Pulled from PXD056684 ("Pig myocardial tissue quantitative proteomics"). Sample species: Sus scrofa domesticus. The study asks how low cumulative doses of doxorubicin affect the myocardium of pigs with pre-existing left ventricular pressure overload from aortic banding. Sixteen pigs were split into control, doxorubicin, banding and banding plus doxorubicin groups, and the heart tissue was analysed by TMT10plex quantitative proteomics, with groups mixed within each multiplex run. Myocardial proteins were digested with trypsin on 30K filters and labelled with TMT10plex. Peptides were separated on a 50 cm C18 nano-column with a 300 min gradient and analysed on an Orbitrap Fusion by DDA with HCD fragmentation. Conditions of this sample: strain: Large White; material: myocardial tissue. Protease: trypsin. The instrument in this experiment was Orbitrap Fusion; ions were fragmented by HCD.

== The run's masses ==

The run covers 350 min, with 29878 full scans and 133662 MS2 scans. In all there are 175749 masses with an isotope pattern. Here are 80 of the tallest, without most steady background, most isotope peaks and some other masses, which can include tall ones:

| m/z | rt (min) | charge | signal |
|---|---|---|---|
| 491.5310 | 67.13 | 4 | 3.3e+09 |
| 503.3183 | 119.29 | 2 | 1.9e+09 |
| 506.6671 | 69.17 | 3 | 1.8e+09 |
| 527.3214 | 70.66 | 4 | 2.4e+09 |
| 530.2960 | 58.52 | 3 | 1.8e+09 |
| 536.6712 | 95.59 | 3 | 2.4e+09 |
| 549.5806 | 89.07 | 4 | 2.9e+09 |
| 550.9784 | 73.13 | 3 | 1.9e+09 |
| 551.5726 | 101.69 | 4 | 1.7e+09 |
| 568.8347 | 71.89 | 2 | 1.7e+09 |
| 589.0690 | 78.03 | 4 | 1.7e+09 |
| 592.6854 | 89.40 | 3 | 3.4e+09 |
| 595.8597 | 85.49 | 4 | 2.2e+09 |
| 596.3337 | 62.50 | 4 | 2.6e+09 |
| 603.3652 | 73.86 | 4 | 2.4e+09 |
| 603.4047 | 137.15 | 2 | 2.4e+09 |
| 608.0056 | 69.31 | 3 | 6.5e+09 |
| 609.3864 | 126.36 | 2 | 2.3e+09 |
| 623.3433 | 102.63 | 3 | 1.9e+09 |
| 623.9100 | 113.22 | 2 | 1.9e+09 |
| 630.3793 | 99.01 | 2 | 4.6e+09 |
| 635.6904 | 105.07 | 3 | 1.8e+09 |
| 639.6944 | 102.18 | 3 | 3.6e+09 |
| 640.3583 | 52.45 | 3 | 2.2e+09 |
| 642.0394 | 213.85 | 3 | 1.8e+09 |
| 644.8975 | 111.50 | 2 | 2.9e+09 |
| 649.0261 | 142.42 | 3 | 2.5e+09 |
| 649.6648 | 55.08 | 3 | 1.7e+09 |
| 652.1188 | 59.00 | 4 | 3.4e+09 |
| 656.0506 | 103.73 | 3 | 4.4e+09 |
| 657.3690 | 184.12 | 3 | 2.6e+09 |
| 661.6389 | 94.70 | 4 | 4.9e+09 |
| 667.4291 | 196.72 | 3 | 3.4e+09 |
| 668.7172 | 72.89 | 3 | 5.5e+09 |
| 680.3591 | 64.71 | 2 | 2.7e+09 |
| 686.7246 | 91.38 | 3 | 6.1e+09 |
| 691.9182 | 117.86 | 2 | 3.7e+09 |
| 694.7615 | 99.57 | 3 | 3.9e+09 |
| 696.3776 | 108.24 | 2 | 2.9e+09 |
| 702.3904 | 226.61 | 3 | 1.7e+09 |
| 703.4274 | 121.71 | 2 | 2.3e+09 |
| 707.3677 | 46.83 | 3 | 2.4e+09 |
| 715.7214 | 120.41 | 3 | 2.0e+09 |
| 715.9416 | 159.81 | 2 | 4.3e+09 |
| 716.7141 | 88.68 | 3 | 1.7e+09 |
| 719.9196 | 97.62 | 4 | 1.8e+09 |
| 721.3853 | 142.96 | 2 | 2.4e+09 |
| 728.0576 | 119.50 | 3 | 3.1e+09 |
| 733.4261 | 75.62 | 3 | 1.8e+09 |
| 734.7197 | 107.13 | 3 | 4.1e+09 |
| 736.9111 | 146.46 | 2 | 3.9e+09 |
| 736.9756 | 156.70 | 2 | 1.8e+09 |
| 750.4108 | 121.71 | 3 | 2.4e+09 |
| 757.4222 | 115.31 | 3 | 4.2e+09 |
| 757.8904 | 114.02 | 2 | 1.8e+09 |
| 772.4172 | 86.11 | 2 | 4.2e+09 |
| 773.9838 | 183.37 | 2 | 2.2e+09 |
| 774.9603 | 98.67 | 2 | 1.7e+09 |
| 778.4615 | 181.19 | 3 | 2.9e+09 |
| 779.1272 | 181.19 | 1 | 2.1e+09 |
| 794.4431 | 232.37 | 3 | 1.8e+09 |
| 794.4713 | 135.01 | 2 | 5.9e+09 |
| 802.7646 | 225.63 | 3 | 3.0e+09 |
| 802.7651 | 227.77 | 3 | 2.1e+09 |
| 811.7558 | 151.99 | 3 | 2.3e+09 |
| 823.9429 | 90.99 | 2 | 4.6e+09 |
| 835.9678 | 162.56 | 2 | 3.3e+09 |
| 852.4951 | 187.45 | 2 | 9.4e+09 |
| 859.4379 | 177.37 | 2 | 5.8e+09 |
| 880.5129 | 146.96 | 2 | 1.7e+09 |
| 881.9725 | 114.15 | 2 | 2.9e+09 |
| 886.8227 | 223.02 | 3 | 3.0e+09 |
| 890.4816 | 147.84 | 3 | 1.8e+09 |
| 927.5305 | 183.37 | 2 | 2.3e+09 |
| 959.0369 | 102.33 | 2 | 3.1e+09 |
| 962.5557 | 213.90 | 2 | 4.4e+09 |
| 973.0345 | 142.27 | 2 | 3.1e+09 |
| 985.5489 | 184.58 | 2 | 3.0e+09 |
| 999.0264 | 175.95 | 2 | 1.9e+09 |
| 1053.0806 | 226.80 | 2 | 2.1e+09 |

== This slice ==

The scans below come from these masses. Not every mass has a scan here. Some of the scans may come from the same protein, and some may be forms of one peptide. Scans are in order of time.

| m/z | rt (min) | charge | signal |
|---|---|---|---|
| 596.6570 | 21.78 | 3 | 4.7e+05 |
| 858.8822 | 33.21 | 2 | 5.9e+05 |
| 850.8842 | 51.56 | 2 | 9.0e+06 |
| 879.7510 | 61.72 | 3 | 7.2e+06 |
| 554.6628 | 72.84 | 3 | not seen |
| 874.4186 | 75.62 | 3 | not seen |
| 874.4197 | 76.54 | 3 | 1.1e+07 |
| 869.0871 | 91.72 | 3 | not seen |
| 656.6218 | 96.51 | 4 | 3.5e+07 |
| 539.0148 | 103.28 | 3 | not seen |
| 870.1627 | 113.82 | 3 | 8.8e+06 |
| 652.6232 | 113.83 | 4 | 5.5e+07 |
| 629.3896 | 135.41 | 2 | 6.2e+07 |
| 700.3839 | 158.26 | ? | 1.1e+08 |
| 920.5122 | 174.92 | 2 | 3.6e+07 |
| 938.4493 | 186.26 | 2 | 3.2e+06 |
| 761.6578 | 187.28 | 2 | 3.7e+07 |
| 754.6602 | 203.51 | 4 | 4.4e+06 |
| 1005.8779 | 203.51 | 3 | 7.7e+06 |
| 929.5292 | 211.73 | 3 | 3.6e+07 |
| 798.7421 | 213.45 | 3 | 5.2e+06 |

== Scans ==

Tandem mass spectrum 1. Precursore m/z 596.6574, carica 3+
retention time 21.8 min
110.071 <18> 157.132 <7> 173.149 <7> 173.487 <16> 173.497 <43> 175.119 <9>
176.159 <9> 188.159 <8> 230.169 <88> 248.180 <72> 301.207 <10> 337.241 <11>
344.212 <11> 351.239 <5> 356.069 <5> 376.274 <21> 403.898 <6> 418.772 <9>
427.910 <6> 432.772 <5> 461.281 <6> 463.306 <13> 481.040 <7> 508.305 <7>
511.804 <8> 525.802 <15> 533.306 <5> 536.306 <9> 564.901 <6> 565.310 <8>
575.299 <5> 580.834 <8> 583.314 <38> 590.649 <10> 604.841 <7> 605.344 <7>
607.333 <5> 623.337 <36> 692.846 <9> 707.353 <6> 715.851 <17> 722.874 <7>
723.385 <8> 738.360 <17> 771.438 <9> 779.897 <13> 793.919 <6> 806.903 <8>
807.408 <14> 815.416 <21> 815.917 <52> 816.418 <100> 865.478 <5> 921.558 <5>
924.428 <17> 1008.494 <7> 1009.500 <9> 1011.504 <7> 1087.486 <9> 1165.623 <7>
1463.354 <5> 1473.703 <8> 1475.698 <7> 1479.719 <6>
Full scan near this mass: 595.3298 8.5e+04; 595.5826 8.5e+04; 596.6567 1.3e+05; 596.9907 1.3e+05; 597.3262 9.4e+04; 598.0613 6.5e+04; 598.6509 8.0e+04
Candidates, best first:
1. (tmt)-NK(tmt)YGEDSC(cam)K(tmt) (prob. 0.99)
Source protein: Titin (A0A8D1CN76)
Peaks accounted for: y_1+ = 376.27; y_2+ = 536.31; y_3+ = 623.34; y_4+ = 738.36; y_6+ = 924.43; y_7+ = 1087.49; y_8++ = 722.87; b_1+ = 344.21; b_2++ = 351.24; b_3++ = 432.77; b_4+ = 921.56; b_4++ = 461.28; b_5++ = 525.80; b_6+ = 1165.62; b_6++ = 583.31; prec-H2O+++ = 590.65; whole tag = 230.17

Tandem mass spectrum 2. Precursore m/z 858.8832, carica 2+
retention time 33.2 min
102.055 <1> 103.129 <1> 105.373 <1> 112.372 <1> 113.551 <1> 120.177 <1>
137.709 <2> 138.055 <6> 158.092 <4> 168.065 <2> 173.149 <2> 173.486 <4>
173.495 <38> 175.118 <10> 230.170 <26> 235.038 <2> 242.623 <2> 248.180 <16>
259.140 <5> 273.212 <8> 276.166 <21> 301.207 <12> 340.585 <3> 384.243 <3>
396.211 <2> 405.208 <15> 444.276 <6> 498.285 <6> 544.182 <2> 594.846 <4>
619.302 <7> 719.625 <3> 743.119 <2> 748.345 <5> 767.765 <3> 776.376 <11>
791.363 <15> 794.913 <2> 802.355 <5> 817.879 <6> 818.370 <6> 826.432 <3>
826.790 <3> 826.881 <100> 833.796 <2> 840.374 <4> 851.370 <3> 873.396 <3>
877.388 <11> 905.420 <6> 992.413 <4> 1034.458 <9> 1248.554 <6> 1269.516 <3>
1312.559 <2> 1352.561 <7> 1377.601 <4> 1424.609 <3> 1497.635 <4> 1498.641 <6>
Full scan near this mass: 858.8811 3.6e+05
Candidates, best first:
1. (tmt)-AM(ox)NYDEEVDETR (prob. 0.99)
Source protein: Titin (A0A8D1CN76)
Peaks accounted for: y_1+ = 175.12; y_2+ = 276.17; y_3+ = 405.21; y_5+ = 619.30; y_6+ = 748.35; y_7+ = 877.39; y_8+ = 992.41; y_10+ = 1269.52; b_1+ = 301.21; b_5+ = 840.37; b_9+ = 1312.56; y_1-NH3+ = 158.09; y_2-NH3+ = 259.14; y_11-CH4SO+ = 1352.56; b_2-CH4SO+ = 384.24; b_3-CH4SO+ = 498.29; b_5-CH4SO+ = 776.38; b_6-CH4SO+ = 905.42; b_7-CH4SO+ = 1034.46; b_9-CH4SO+ = 1248.55; b_10-CH4SO+ = 1377.60; a_1+ = 273.21; prec-CH4SO++ = 826.88; immonium E = 102.06; whole tag = 230.17

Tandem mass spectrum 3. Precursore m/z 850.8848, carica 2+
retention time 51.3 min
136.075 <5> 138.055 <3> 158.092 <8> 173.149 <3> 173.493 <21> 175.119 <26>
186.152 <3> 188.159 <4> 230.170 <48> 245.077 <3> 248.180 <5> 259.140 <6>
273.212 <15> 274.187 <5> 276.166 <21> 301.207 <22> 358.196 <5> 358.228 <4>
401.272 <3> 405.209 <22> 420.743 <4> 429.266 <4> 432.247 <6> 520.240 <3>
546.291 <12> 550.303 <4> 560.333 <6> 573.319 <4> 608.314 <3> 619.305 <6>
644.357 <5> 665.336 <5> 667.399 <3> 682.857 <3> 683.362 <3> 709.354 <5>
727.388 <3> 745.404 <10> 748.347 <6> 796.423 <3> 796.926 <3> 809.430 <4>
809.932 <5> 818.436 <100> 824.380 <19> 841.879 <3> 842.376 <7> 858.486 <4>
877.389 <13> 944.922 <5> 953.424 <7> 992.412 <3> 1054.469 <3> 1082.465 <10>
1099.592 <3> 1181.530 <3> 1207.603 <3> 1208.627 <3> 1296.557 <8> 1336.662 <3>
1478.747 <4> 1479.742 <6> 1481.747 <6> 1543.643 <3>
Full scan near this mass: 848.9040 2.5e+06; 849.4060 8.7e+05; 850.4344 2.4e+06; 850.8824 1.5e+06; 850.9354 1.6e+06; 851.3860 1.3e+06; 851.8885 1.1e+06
Against scan 2, this peptide measures about 16.00 Da lighter. Shared peaks include that scan's b_1+, y_1+, y_2+, y_3+, y_5+, y_6+, y_7+ and y_8+. Shifted by that mass: scan 2's b_5+ to 824.38, b_9+ to 1296.56.
Candidates, best first:
1. (tmt)-AMNYDEEVDETR (prob. 0.99)
Source protein: Titin (A0A8D1CN76)
Peaks accounted for: y_1+ = 175.12; y_2+ = 276.17; y_3+ = 405.21; y_4+ = 520.24; y_5+ = 619.31; y_6+ = 748.35; y_7+ = 877.39; y_8+ = 992.41; b_1+ = 301.21; b_2+ = 432.25; b_3+ = 546.29; b_4+ = 709.35; b_5+ = 824.38; b_6+ = 953.42; b_7+ = 1082.47; b_8+ = 1181.53; b_9+ = 1296.56; y_1-NH3+ = 158.09; y_2-NH3+ = 259.14; a_1+ = 273.21; a_7+ = 1054.47; prec-H2O++ = 841.88; prec-NH3++ = 842.38; int DE = 245.08; immonium Y = 136.08; whole tag = 230.17
Likely interfering peptide: (tmt)-AGAGSATLSM(ox)AYAGAR [z=2] - b_2+ = 358.23; b_3+ = 429.27; b_5+ = 573.32; y_6+ = 608.31; b_6+ = 644.36; b_7+ = 745.40; b_8+ = 858.49

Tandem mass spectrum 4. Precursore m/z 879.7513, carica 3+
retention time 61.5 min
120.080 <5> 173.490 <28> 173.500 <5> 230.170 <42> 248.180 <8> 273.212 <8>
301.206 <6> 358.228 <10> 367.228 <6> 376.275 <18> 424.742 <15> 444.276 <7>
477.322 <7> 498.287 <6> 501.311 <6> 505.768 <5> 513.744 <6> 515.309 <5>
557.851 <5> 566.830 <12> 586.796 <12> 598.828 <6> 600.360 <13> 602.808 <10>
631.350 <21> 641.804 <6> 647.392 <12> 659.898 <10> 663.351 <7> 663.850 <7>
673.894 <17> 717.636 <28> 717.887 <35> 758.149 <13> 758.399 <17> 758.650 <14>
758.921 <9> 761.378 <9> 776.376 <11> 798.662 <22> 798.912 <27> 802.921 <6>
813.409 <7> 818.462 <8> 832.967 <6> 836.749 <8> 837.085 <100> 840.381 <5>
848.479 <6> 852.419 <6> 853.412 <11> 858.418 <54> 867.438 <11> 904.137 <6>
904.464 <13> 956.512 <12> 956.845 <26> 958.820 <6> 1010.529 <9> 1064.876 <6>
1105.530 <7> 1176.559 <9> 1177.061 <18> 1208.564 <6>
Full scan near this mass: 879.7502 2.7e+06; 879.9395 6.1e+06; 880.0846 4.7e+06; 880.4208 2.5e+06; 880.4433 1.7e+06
Candidates, best first:
1. (tmt)-AM(ox)NYDEEVDETREVSM(ox)TK(tmt) (prob. 0.90)
Source protein: Titin (A0A8D1CN76)
Peaks accounted for: y_1+ = 376.28; y_2+ = 477.32; y_8++ = 598.83; y_9++ = 663.35; b_1+ = 301.21; b_5+ = 840.38; y_4-CH4SO+ = 647.39; y_8-CH4SO++ = 566.83; y_9-CH4SO++ = 631.35; b_3-CH4SO+ = 498.29; b_5-CH4SO+ = 776.38; a_1+ = 273.21; prec-CH4SO+++ = 858.42; whole tag = 230.17; y_9++ isotope = 663.85

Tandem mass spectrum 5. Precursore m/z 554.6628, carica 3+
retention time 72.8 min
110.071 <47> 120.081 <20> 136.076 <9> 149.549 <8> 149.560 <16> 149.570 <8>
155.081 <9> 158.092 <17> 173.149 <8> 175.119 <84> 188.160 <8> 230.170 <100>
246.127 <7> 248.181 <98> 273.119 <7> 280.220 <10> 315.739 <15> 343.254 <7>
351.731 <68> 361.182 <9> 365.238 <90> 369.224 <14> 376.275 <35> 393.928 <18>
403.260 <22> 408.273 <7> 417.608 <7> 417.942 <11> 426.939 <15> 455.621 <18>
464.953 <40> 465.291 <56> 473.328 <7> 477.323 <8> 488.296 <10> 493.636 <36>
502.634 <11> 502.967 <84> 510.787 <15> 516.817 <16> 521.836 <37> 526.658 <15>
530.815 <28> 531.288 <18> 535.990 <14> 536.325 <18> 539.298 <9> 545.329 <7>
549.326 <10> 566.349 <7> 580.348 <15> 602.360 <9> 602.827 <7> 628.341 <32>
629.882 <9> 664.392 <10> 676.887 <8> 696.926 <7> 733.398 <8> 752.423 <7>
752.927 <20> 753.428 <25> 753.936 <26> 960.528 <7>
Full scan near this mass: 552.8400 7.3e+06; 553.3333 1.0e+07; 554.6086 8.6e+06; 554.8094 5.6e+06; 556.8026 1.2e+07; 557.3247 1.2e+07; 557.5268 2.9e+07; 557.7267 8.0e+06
Candidates, best first:
1. (tmt)-K(tmt)DLNMVVSAAR (prob. 0.99)
Source protein: Titin (A0A8D1CN76)
Peaks accounted for: y_1+ = 175.12; y_6+ = 602.36; y_7+ = 733.40; y_9+ = 960.53; b_2++ = 351.73; b_3++ = 408.27; b_4++ = 465.29; b_5++ = 530.82; b_6++ = 580.35; b_7++ = 629.88; y_1-NH3+ = 158.09; b_8-H2O++ = 664.39; whole tag = 230.17

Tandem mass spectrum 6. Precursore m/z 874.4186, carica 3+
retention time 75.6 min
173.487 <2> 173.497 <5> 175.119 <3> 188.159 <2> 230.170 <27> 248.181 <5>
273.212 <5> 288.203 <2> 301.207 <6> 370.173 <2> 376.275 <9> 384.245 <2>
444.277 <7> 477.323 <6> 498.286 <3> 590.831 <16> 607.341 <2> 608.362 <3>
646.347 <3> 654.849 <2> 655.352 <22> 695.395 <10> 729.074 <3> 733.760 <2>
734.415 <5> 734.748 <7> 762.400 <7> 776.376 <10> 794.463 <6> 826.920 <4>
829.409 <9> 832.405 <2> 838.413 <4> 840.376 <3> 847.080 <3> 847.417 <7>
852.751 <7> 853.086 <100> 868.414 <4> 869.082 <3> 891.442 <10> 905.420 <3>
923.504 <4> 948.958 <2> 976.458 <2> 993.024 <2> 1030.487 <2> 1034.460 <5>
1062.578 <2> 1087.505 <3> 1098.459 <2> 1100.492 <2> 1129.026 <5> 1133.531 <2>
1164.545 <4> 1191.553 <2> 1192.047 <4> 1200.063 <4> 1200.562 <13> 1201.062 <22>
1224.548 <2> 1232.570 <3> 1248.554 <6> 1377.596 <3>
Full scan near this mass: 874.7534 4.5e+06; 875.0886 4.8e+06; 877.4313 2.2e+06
Compared with scan 4, this peptide measures about 16.00 Da lighter. Recurring here: scan 4's b_1+, b_5+, y_1+ and y_2+. Shifted by that mass, divided by the ion's charge: scan 4's y_8++ to 590.83, y_9++ to 655.35.
Candidates, best first:
1. (tmt)-AM(ox)NYDEEVDETREVSMTK(tmt) (prob. 0.99)
Source protein: Titin (A0A8D1CN76)
Peaks accounted for: y_1+ = 376.28; y_2+ = 477.32; y_3+ = 608.36; y_4+ = 695.40; y_5+ = 794.46; y_6+ = 923.50; y_8++ = 590.83; y_9++ = 655.35; y_11++ = 762.40; y_12++ = 826.92; y_13++ = 891.44; y_14++ = 948.96; y_15++ = 1030.49; y_16++ = 1087.51; b_1+ = 301.21; b_5+ = 840.38; b_7+ = 1098.46; y_7-NH3+ = 1062.58; y_9-H2O++ = 646.35; b_2-CH4SO+ = 384.25; b_3-CH4SO+ = 498.29; b_5-CH4SO+ = 776.38; b_6-CH4SO+ = 905.42; b_7-CH4SO+ = 1034.46; b_8-CH4SO+ = 1133.53; b_9-CH4SO+ = 1248.55; b_10-CH4SO+ = 1377.60; a_1+ = 273.21; prec-CH4SO+++ = 853.09; prec-H2O+++ = 868.41; whole tag = 230.17

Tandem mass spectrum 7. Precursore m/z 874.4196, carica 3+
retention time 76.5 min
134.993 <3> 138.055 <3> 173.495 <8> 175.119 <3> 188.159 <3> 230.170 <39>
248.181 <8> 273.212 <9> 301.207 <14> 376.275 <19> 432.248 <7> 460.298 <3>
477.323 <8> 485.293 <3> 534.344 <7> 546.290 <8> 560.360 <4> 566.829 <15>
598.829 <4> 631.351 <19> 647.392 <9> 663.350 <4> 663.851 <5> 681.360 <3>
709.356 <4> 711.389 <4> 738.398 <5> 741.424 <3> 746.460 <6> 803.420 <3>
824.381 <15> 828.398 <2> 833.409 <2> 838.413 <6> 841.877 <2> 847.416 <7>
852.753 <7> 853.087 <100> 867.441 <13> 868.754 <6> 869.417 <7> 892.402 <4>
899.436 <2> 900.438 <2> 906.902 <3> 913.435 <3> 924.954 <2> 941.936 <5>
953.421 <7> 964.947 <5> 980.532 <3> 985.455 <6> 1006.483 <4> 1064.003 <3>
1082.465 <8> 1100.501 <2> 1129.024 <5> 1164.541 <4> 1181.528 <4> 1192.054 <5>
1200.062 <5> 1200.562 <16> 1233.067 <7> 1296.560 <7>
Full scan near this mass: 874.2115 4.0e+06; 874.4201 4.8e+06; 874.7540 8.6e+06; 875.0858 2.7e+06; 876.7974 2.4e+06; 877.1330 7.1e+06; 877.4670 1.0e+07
Same precursor as scan 6. A modification may sit on another residue here, which would move the fragments between the two sites. Recurring here: scan 6's b_1+, y_1+ and y_2+.
Candidates, best first:
1. (tmt)-AMNYDEEVDETREVSM(ox)TK(tmt) (prob. 0.99)
Source protein: Titin (A0A8D1CN76)
Peaks accounted for: y_1+ = 376.28; y_2+ = 477.32; y_4+ = 711.39; y_8++ = 598.83; y_9++ = 663.35; y_13++ = 899.44; b_1+ = 301.21; b_2+ = 432.25; b_3+ = 546.29; b_4+ = 709.36; b_5+ = 824.38; b_6+ = 953.42; b_7+ = 1082.47; b_8+ = 1181.53; b_9+ = 1296.56; b_12++ = 841.88; y_2-NH3+ = 460.30; y_3-CH4SO+ = 560.36; y_4-CH4SO+ = 647.39; y_5-CH4SO+ = 746.46; y_8-CH4SO++ = 566.83; y_9-CH4SO++ = 631.35; y_13-CH4SO++ = 867.44; a_1+ = 273.21; a_4+ = 681.36; prec-CH4SO+++ = 853.09; whole tag = 230.17; y_9++ isotope = 663.85

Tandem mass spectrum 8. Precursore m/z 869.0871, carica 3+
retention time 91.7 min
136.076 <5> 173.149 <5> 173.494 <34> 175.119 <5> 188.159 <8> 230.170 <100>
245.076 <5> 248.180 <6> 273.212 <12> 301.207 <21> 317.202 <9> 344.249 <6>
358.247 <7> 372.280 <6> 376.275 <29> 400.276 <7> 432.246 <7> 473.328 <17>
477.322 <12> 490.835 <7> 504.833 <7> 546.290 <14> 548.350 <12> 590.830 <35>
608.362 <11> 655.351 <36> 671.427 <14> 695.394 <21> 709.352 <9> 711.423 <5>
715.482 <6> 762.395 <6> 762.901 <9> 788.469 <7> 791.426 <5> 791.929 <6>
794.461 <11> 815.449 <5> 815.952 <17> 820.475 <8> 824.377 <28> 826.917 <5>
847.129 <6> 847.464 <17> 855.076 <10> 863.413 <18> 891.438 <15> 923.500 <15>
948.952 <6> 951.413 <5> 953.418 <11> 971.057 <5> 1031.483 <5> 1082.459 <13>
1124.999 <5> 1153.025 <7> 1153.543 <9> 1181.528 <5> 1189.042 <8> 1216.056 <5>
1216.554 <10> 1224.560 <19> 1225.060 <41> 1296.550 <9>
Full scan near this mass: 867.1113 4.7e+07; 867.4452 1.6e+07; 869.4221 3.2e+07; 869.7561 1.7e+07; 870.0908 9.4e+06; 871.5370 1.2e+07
Against scan 6, the neutral mass is about 15.99 Da lighter. Shared peaks include that scan's y_5+, y_6+, y_8++, y_9++, y_11++, y_12++, y_13++ and y_14++. Moved by the same mass: that scan's b_5+ to 824.38, b_7+ to 1082.46.
Candidates, best first:
1. (tmt)-AMNYDEEVDETREVSMTK(tmt) (prob. 0.99)
Source protein: Titin (A0A8D1CN76)
Peaks accounted for: y_1+ = 376.28; y_2+ = 477.32; y_3+ = 608.36; y_4+ = 695.39; y_5+ = 794.46; y_6+ = 923.50; y_8++ = 590.83; y_9++ = 655.35; y_11++ = 762.40; y_12++ = 826.92; y_13++ = 891.44; y_14++ = 948.95; y_17++ = 1153.03; b_1+ = 301.21; b_2+ = 432.25; b_3+ = 546.29; b_4+ = 709.35; b_5+ = 824.38; b_6+ = 953.42; b_7+ = 1082.46; b_8+ = 1181.53; b_9+ = 1296.55; a_1+ = 273.21; prec-NH3+++ = 863.41; int DE = 245.08; immonium Y = 136.08; whole tag = 230.17; y_11++ isotope = 762.90

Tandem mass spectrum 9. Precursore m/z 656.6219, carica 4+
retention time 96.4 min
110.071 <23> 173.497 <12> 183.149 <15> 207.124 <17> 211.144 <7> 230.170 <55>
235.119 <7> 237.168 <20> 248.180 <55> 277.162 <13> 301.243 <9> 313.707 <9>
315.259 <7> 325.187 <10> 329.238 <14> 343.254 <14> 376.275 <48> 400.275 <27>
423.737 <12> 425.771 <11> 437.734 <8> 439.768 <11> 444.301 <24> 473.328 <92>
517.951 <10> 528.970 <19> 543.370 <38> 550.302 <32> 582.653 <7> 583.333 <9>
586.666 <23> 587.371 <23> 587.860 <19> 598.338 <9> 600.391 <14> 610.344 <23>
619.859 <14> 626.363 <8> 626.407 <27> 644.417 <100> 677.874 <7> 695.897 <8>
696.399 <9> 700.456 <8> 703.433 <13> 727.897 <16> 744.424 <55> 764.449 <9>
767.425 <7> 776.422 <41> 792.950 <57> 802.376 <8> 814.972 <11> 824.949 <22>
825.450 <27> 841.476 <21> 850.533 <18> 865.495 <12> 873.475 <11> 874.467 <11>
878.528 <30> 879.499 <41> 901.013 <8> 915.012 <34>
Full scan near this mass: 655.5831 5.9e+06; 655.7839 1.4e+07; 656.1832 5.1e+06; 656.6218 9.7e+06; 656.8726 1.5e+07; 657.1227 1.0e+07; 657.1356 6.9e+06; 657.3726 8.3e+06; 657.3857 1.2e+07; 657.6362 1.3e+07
Candidates, best first:
1. (tmt)-LTVTPHPPPTDTTLRPM(ox)FK(tmt) (prob. 0.99)
Source protein: Titin (A0A8D1CN76)
Peaks accounted for: y_1+ = 376.28; y_4+ = 767.43; y_8++ = 619.86; y_10++ = 727.90; y_11++ = 776.42; y_11+++ = 517.95; y_12++ = 824.95; y_12+++ = 550.30; y_13++ = 873.48; y_13+++ = 582.65; b_1+ = 343.25; b_2+ = 444.30; b_3+ = 543.37; b_4+ = 644.42; b_6+ = 878.53; b_6++ = 439.77; y_4-CH4SO+ = 703.43; y_8-CH4SO++ = 587.86; y_10-CH4SO++ = 695.90; y_11-CH4SO++ = 744.42; y_12-CH4SO++ = 792.95; y_13-CH4SO++ = 841.48; b_4-H2O+ = 626.41; a_1+ = 315.26; a_6+ = 850.53; immonium H = 110.07; whole tag = 230.17; y_10-CH4SO++ isotope = 696.40; y_12++ isotope = 825.45

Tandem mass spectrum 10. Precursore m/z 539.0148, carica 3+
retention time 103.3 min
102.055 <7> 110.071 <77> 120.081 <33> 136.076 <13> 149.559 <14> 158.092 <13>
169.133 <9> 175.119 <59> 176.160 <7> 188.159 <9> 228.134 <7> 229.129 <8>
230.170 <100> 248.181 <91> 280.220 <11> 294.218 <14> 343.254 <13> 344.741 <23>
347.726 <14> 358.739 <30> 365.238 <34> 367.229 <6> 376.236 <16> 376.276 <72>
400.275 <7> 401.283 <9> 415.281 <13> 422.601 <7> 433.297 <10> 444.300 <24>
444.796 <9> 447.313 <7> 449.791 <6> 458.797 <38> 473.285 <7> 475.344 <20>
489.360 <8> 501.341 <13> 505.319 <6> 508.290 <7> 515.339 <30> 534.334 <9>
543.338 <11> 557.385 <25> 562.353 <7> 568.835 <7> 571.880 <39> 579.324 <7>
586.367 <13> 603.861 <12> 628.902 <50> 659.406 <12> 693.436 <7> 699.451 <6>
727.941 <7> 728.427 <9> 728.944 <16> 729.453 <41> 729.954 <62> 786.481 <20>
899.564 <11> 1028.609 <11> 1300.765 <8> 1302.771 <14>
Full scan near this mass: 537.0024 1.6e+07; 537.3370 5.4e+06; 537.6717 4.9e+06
Candidates, best first:
1. (tmt)-K(tmt)EISILNIAR (prob. 0.99)
Source protein: Titin (A0A8D1CN76)
Peaks accounted for: y_1+ = 175.12; y_4+ = 473.29; y_5+ = 586.37; y_6+ = 699.45; y_7+ = 786.48; y_8+ = 899.56; y_9+ = 1028.61; b_1++ = 294.22; b_2++ = 358.74; b_3++ = 415.28; b_4++ = 458.80; b_5++ = 515.34; b_6++ = 571.88; b_7++ = 628.90; y_1-NH3+ = 158.09; y_2-NH3+ = 229.13; b_4-H2O++ = 449.79; immonium E = 102.06; whole tag = 230.17

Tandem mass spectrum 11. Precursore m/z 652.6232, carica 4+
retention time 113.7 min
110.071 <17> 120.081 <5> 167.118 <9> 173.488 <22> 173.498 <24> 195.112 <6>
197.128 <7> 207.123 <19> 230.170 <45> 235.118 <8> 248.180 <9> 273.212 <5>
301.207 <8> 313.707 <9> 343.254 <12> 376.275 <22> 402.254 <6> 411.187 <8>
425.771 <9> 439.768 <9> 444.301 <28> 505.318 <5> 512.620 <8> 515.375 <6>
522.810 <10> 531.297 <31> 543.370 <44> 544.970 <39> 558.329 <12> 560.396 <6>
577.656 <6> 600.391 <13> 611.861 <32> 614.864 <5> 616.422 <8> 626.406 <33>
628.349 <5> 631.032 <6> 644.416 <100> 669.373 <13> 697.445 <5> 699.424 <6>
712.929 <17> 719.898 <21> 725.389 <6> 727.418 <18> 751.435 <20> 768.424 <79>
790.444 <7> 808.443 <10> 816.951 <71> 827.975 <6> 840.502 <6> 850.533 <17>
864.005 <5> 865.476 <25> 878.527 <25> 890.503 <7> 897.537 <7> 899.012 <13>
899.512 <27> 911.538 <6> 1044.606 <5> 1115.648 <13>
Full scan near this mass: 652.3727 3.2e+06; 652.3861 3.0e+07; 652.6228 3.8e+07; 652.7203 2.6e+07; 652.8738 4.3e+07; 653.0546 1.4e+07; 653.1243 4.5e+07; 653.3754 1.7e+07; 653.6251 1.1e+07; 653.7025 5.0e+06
Compared with scan 9, the neutral mass is about 15.99 Da lighter. Recurring here: scan 9's b_1+, b_2+, b_3+, b_4+, b_6+, b_6++ and y_1+. Shifted by that mass, divided by the ion's charge: that scan's y_4+ to 751.44, y_8++ to 611.86, y_10++ to 719.90, y_11++ to 768.42, y_11+++ to 512.62.
Candidates, best first:
1. (tmt)-LTVTPHPPPTDTTLRPMFK(tmt) (prob. 0.99)
Source protein: Titin (A0A8D1CN76)
Peaks accounted for: y_1+ = 376.28; y_4+ = 751.44; y_8++ = 611.86; y_9++ = 669.37; y_10++ = 719.90; y_11++ = 768.42; y_11+++ = 512.62; y_12++ = 816.95; y_12+++ = 544.97; y_13++ = 865.48; b_1+ = 343.25; b_2+ = 444.30; b_3+ = 543.37; b_4+ = 644.42; b_6+ = 878.53; b_6++ = 439.77; y_5-NH3+ = 890.50; y_12-NH3++ = 808.44; b_4-H2O+ = 626.41; a_3+ = 515.38; a_4+ = 616.42; a_6+ = 850.53; int PP-CO = 167.12; int PP = 195.11; int PH-CO = 207.12; int PH = 235.12; int PPTD = 411.19; immonium H = 110.07; immonium F = 120.08; whole tag = 230.17

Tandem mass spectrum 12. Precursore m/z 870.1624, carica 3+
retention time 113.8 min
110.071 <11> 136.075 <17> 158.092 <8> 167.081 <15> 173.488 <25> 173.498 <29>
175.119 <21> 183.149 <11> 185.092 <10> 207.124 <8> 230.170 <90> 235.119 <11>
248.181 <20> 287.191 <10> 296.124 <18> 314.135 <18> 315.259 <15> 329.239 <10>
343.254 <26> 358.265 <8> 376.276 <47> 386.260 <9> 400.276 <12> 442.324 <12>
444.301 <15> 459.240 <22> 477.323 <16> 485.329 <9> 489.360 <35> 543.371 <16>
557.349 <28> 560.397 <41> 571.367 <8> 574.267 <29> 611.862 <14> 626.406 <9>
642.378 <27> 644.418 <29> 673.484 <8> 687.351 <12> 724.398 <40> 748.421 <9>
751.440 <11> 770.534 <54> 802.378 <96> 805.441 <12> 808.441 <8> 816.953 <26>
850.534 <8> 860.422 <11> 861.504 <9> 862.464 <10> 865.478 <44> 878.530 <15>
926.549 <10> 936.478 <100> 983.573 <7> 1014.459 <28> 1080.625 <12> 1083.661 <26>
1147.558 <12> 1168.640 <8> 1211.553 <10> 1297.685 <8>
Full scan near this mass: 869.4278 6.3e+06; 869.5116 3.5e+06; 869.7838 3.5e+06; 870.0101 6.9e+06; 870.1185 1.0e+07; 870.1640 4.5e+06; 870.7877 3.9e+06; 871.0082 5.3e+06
Candidates, best first:
1. (tmt)-LTVTPHPPPTDTTLRPMFK(tmt) at M+1 (prob. 0.99)
Source protein: Titin (A0A8D1CN76)
Peaks accounted for: y_1+ = 376.28; y_4+ = 751.44; y_8++ = 611.86; y_12++ = 816.95; y_13++ = 865.48; b_1+ = 343.25; b_2+ = 444.30; b_3+ = 543.37; b_4+ = 644.42; b_6+ = 878.53; y_1-H2O+ = 358.27; y_12-NH3++ = 808.44; b_4-H2O+ = 626.41; a_1+ = 315.26; a_6+ = 850.53; int PTD-H2O = 296.12; int PTD = 314.14; immonium H = 110.07; whole tag = 230.17

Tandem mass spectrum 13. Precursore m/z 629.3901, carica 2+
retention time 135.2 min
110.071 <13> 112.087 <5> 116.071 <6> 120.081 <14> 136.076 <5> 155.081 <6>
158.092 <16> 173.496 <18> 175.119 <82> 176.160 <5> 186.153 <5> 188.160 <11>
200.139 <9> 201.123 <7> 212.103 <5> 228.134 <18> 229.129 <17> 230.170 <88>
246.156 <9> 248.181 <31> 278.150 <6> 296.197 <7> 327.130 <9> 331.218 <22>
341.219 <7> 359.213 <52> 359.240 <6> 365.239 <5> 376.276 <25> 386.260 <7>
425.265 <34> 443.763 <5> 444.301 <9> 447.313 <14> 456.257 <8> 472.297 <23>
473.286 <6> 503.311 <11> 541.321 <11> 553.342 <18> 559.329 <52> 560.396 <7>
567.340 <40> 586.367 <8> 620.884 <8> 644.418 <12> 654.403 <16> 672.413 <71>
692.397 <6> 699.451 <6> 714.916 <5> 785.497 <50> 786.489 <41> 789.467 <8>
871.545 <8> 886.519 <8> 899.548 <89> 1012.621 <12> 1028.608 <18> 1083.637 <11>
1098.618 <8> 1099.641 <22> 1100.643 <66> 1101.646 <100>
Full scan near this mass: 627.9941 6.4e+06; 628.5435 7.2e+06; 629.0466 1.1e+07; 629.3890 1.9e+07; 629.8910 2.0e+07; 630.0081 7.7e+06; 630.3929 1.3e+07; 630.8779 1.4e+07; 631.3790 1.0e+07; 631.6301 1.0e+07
Against scan 10, this peptide measures about 357.26 Da lighter. Shared peaks include that scan's y_1+, y_4+, y_5+, y_6+ and y_7+.
Candidates, best first:
1. (tmt)-EISILNIAR (prob. 0.99)
Source protein: Titin (A0A8D1CN76)
Peaks accounted for: y_1+ = 175.12; y_2+ = 246.16; y_3+ = 359.24; y_4+ = 473.29; y_5+ = 586.37; y_6+ = 699.45; y_7+ = 786.49; b_1+ = 359.21; b_2+ = 472.30; b_3+ = 559.33; b_4+ = 672.41; b_5+ = 785.50; b_6+ = 899.55; b_7+ = 1012.62; y_1-NH3+ = 158.09; y_2-NH3+ = 229.13; y_4-NH3+ = 456.26; b_3-H2O+ = 541.32; b_4-H2O+ = 654.40; a_1+ = 331.22; a_2+ = 444.30; a_4+ = 644.42; a_6+ = 871.55; int LN-CO = 200.14; int IS = 201.12; int LN = 228.13; int ILN = 341.22; immonium R-NH3 = 112.09; whole tag = 230.17

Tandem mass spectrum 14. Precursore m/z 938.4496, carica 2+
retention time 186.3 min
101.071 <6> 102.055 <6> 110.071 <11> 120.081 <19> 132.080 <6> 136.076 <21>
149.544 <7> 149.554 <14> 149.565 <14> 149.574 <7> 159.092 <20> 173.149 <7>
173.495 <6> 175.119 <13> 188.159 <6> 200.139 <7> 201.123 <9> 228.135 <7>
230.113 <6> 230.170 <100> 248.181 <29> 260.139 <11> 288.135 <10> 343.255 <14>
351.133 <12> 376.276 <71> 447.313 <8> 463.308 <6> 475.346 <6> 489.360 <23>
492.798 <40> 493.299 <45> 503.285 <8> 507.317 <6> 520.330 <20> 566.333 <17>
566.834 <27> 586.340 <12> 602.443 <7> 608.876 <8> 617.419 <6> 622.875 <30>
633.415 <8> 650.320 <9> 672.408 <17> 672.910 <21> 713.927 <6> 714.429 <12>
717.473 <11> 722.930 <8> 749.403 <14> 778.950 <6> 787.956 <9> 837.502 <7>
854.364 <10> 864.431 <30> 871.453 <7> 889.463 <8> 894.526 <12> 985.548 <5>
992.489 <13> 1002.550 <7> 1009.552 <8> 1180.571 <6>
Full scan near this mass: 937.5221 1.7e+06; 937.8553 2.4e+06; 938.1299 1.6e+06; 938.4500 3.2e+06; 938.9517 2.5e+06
Candidates, best first:
1. (tmt)-IENYDQSTQVTWY (prob. 0.70)
2. another sequence or form (prob. 0.30)
Source protein: Titin (A0A8D1CN76), if the peptide is right
Peaks accounted for: b_1+ = 343.26; b_3+ = 586.34; b_4+ = 749.40; b_5+ = 864.43; b_6+ = 992.49; b_8+ = 1180.57; immonium Q = 101.07; immonium E = 102.06; immonium Y = 136.08; immonium W = 159.09; whole tag = 230.17

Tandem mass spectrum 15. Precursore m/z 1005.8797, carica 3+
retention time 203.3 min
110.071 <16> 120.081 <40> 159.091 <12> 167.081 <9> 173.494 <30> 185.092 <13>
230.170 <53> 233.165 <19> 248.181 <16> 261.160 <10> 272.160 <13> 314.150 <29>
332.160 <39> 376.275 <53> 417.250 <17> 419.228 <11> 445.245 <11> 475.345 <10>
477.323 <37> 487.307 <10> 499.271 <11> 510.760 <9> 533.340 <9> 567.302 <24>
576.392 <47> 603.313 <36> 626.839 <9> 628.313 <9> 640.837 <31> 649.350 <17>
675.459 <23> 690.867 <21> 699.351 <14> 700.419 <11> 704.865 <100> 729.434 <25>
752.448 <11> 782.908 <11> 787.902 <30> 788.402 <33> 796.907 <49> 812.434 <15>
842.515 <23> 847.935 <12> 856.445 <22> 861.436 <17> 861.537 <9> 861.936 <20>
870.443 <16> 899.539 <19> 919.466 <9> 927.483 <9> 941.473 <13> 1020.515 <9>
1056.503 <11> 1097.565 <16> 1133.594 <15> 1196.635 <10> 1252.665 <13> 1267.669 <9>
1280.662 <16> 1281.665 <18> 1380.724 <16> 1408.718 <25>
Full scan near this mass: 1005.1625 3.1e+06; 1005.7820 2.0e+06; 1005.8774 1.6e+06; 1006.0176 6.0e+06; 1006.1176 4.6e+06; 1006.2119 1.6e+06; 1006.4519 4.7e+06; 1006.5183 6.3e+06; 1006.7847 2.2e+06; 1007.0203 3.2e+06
Candidates, best first:
1. (tmt)-VASIEIGPVSGQIMHAVSEEGGYVK(tmt) (prob. 0.90)
Source protein: Titin (A0A8D1CN76)
Peaks accounted for: y_1+ = 376.28; y_2+ = 475.35; y_5+ = 752.45; y_8+ = 1097.57; y_9+ = 1196.64; y_10+ = 1267.67; b_3+ = 487.31; b_5+ = 729.43; b_6+ = 842.52; b_7+ = 899.54; immonium H = 110.07; whole tag = 230.17

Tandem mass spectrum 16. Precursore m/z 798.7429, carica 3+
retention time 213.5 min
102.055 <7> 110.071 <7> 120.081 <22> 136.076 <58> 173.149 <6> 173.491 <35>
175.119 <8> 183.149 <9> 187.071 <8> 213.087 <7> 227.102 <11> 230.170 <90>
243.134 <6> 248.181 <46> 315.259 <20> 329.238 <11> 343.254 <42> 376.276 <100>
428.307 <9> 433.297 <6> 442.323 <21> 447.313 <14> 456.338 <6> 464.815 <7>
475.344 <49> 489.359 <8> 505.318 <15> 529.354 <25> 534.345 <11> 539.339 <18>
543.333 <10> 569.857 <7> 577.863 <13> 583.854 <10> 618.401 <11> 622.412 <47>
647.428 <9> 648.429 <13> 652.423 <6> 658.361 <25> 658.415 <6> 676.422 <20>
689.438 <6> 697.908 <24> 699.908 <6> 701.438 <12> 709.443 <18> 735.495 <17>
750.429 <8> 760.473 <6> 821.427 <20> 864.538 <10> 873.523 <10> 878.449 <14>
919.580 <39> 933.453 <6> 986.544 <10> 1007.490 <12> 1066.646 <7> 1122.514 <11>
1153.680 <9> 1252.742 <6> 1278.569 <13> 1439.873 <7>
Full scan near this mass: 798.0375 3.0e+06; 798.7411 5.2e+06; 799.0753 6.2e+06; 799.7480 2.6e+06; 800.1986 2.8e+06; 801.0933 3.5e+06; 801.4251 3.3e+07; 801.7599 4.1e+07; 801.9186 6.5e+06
Candidates, best first:
1. (tmt)-VVN(deam)DYGEDSSYAELFVK(tmt) (prob. 0.99)
Source protein: Titin (A0A8D1CN76)
Peaks accounted for: y_1+ = 376.28; y_2+ = 475.34; y_3+ = 622.41; y_4+ = 735.50; y_5+ = 864.54; b_1+ = 329.24; b_2+ = 428.31; b_3+ = 543.33; b_4+ = 658.36; b_5+ = 821.43; b_6+ = 878.45; b_7+ = 1007.49; b_8+ = 1122.51; b_10-H2O+ = 1278.57; immonium E = 102.06; immonium F = 120.08; immonium Y = 136.08; whole tag = 230.17

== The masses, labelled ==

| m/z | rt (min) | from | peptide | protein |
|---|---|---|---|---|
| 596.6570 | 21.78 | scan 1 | (tmt)-NK(tmt)YGEDSC(cam)K(tmt) | Titin (A0A8D1CN76) |
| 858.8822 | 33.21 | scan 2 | (tmt)-AM(ox)NYDEEVDETR | Titin (A0A8D1CN76) |
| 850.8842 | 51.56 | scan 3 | (tmt)-AMNYDEEVDETR | Titin (A0A8D1CN76) |
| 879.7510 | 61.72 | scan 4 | (tmt)-AM(ox)NYDEEVDETREVSM(ox)TK(tmt) | Titin (A0A8D1CN76) |
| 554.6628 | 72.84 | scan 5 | (tmt)-K(tmt)DLNMVVSAAR | Titin (A0A8D1CN76) |
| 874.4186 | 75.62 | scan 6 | (tmt)-AM(ox)NYDEEVDETREVSMTK(tmt) | Titin (A0A8D1CN76) |
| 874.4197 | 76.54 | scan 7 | (tmt)-AMNYDEEVDETREVSM(ox)TK(tmt) | Titin (A0A8D1CN76) |
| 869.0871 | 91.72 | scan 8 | (tmt)-AMNYDEEVDETREVSMTK(tmt) | Titin (A0A8D1CN76) |
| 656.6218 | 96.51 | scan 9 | (tmt)-LTVTPHPPPTDTTLRPM(ox)FK(tmt) | Titin (A0A8D1CN76) |
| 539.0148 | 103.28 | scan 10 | (tmt)-K(tmt)EISILNIAR | Titin (A0A8D1CN76) |
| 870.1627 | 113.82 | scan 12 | (tmt)-LTVTPHPPPTDTTLRPMFK(tmt) at M+1 | Titin (A0A8D1CN76) |
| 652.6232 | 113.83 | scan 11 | (tmt)-LTVTPHPPPTDTTLRPMFK(tmt) | Titin (A0A8D1CN76) |
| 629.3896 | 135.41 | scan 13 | (tmt)-EISILNIAR | Titin (A0A8D1CN76) |
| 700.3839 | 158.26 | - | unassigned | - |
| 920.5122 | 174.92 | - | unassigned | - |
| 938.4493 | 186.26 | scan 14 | (tmt)-IENYDQSTQVTWY (uncertain) | Titin (A0A8D1CN76), if the peptide is right |
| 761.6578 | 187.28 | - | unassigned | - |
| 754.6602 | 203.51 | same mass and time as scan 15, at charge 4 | (tmt)-VASIEIGPVSGQIMHAVSEEGGYVK(tmt) | Titin (A0A8D1CN76) |
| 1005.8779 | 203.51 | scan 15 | (tmt)-VASIEIGPVSGQIMHAVSEEGGYVK(tmt) | Titin (A0A8D1CN76) |
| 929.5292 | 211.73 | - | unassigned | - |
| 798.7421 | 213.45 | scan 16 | (tmt)-VVN(deam)DYGEDSSYAELFVK(tmt) | Titin (A0A8D1CN76) |

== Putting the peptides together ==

- Scans 1, 2, 3, 4, 5, 6, 7, 8, 9, 10, 11, 12, 13, 15 and 16: 9 peptides of Titin (A0A8D1CN76). These scans cover residues 24818-24835, 24891-24900, 25129-25139, 25159-25183, 25240-25256, 25366-25374 and 25377-25395 of its 27023 residues. Scan 14 may belong here too.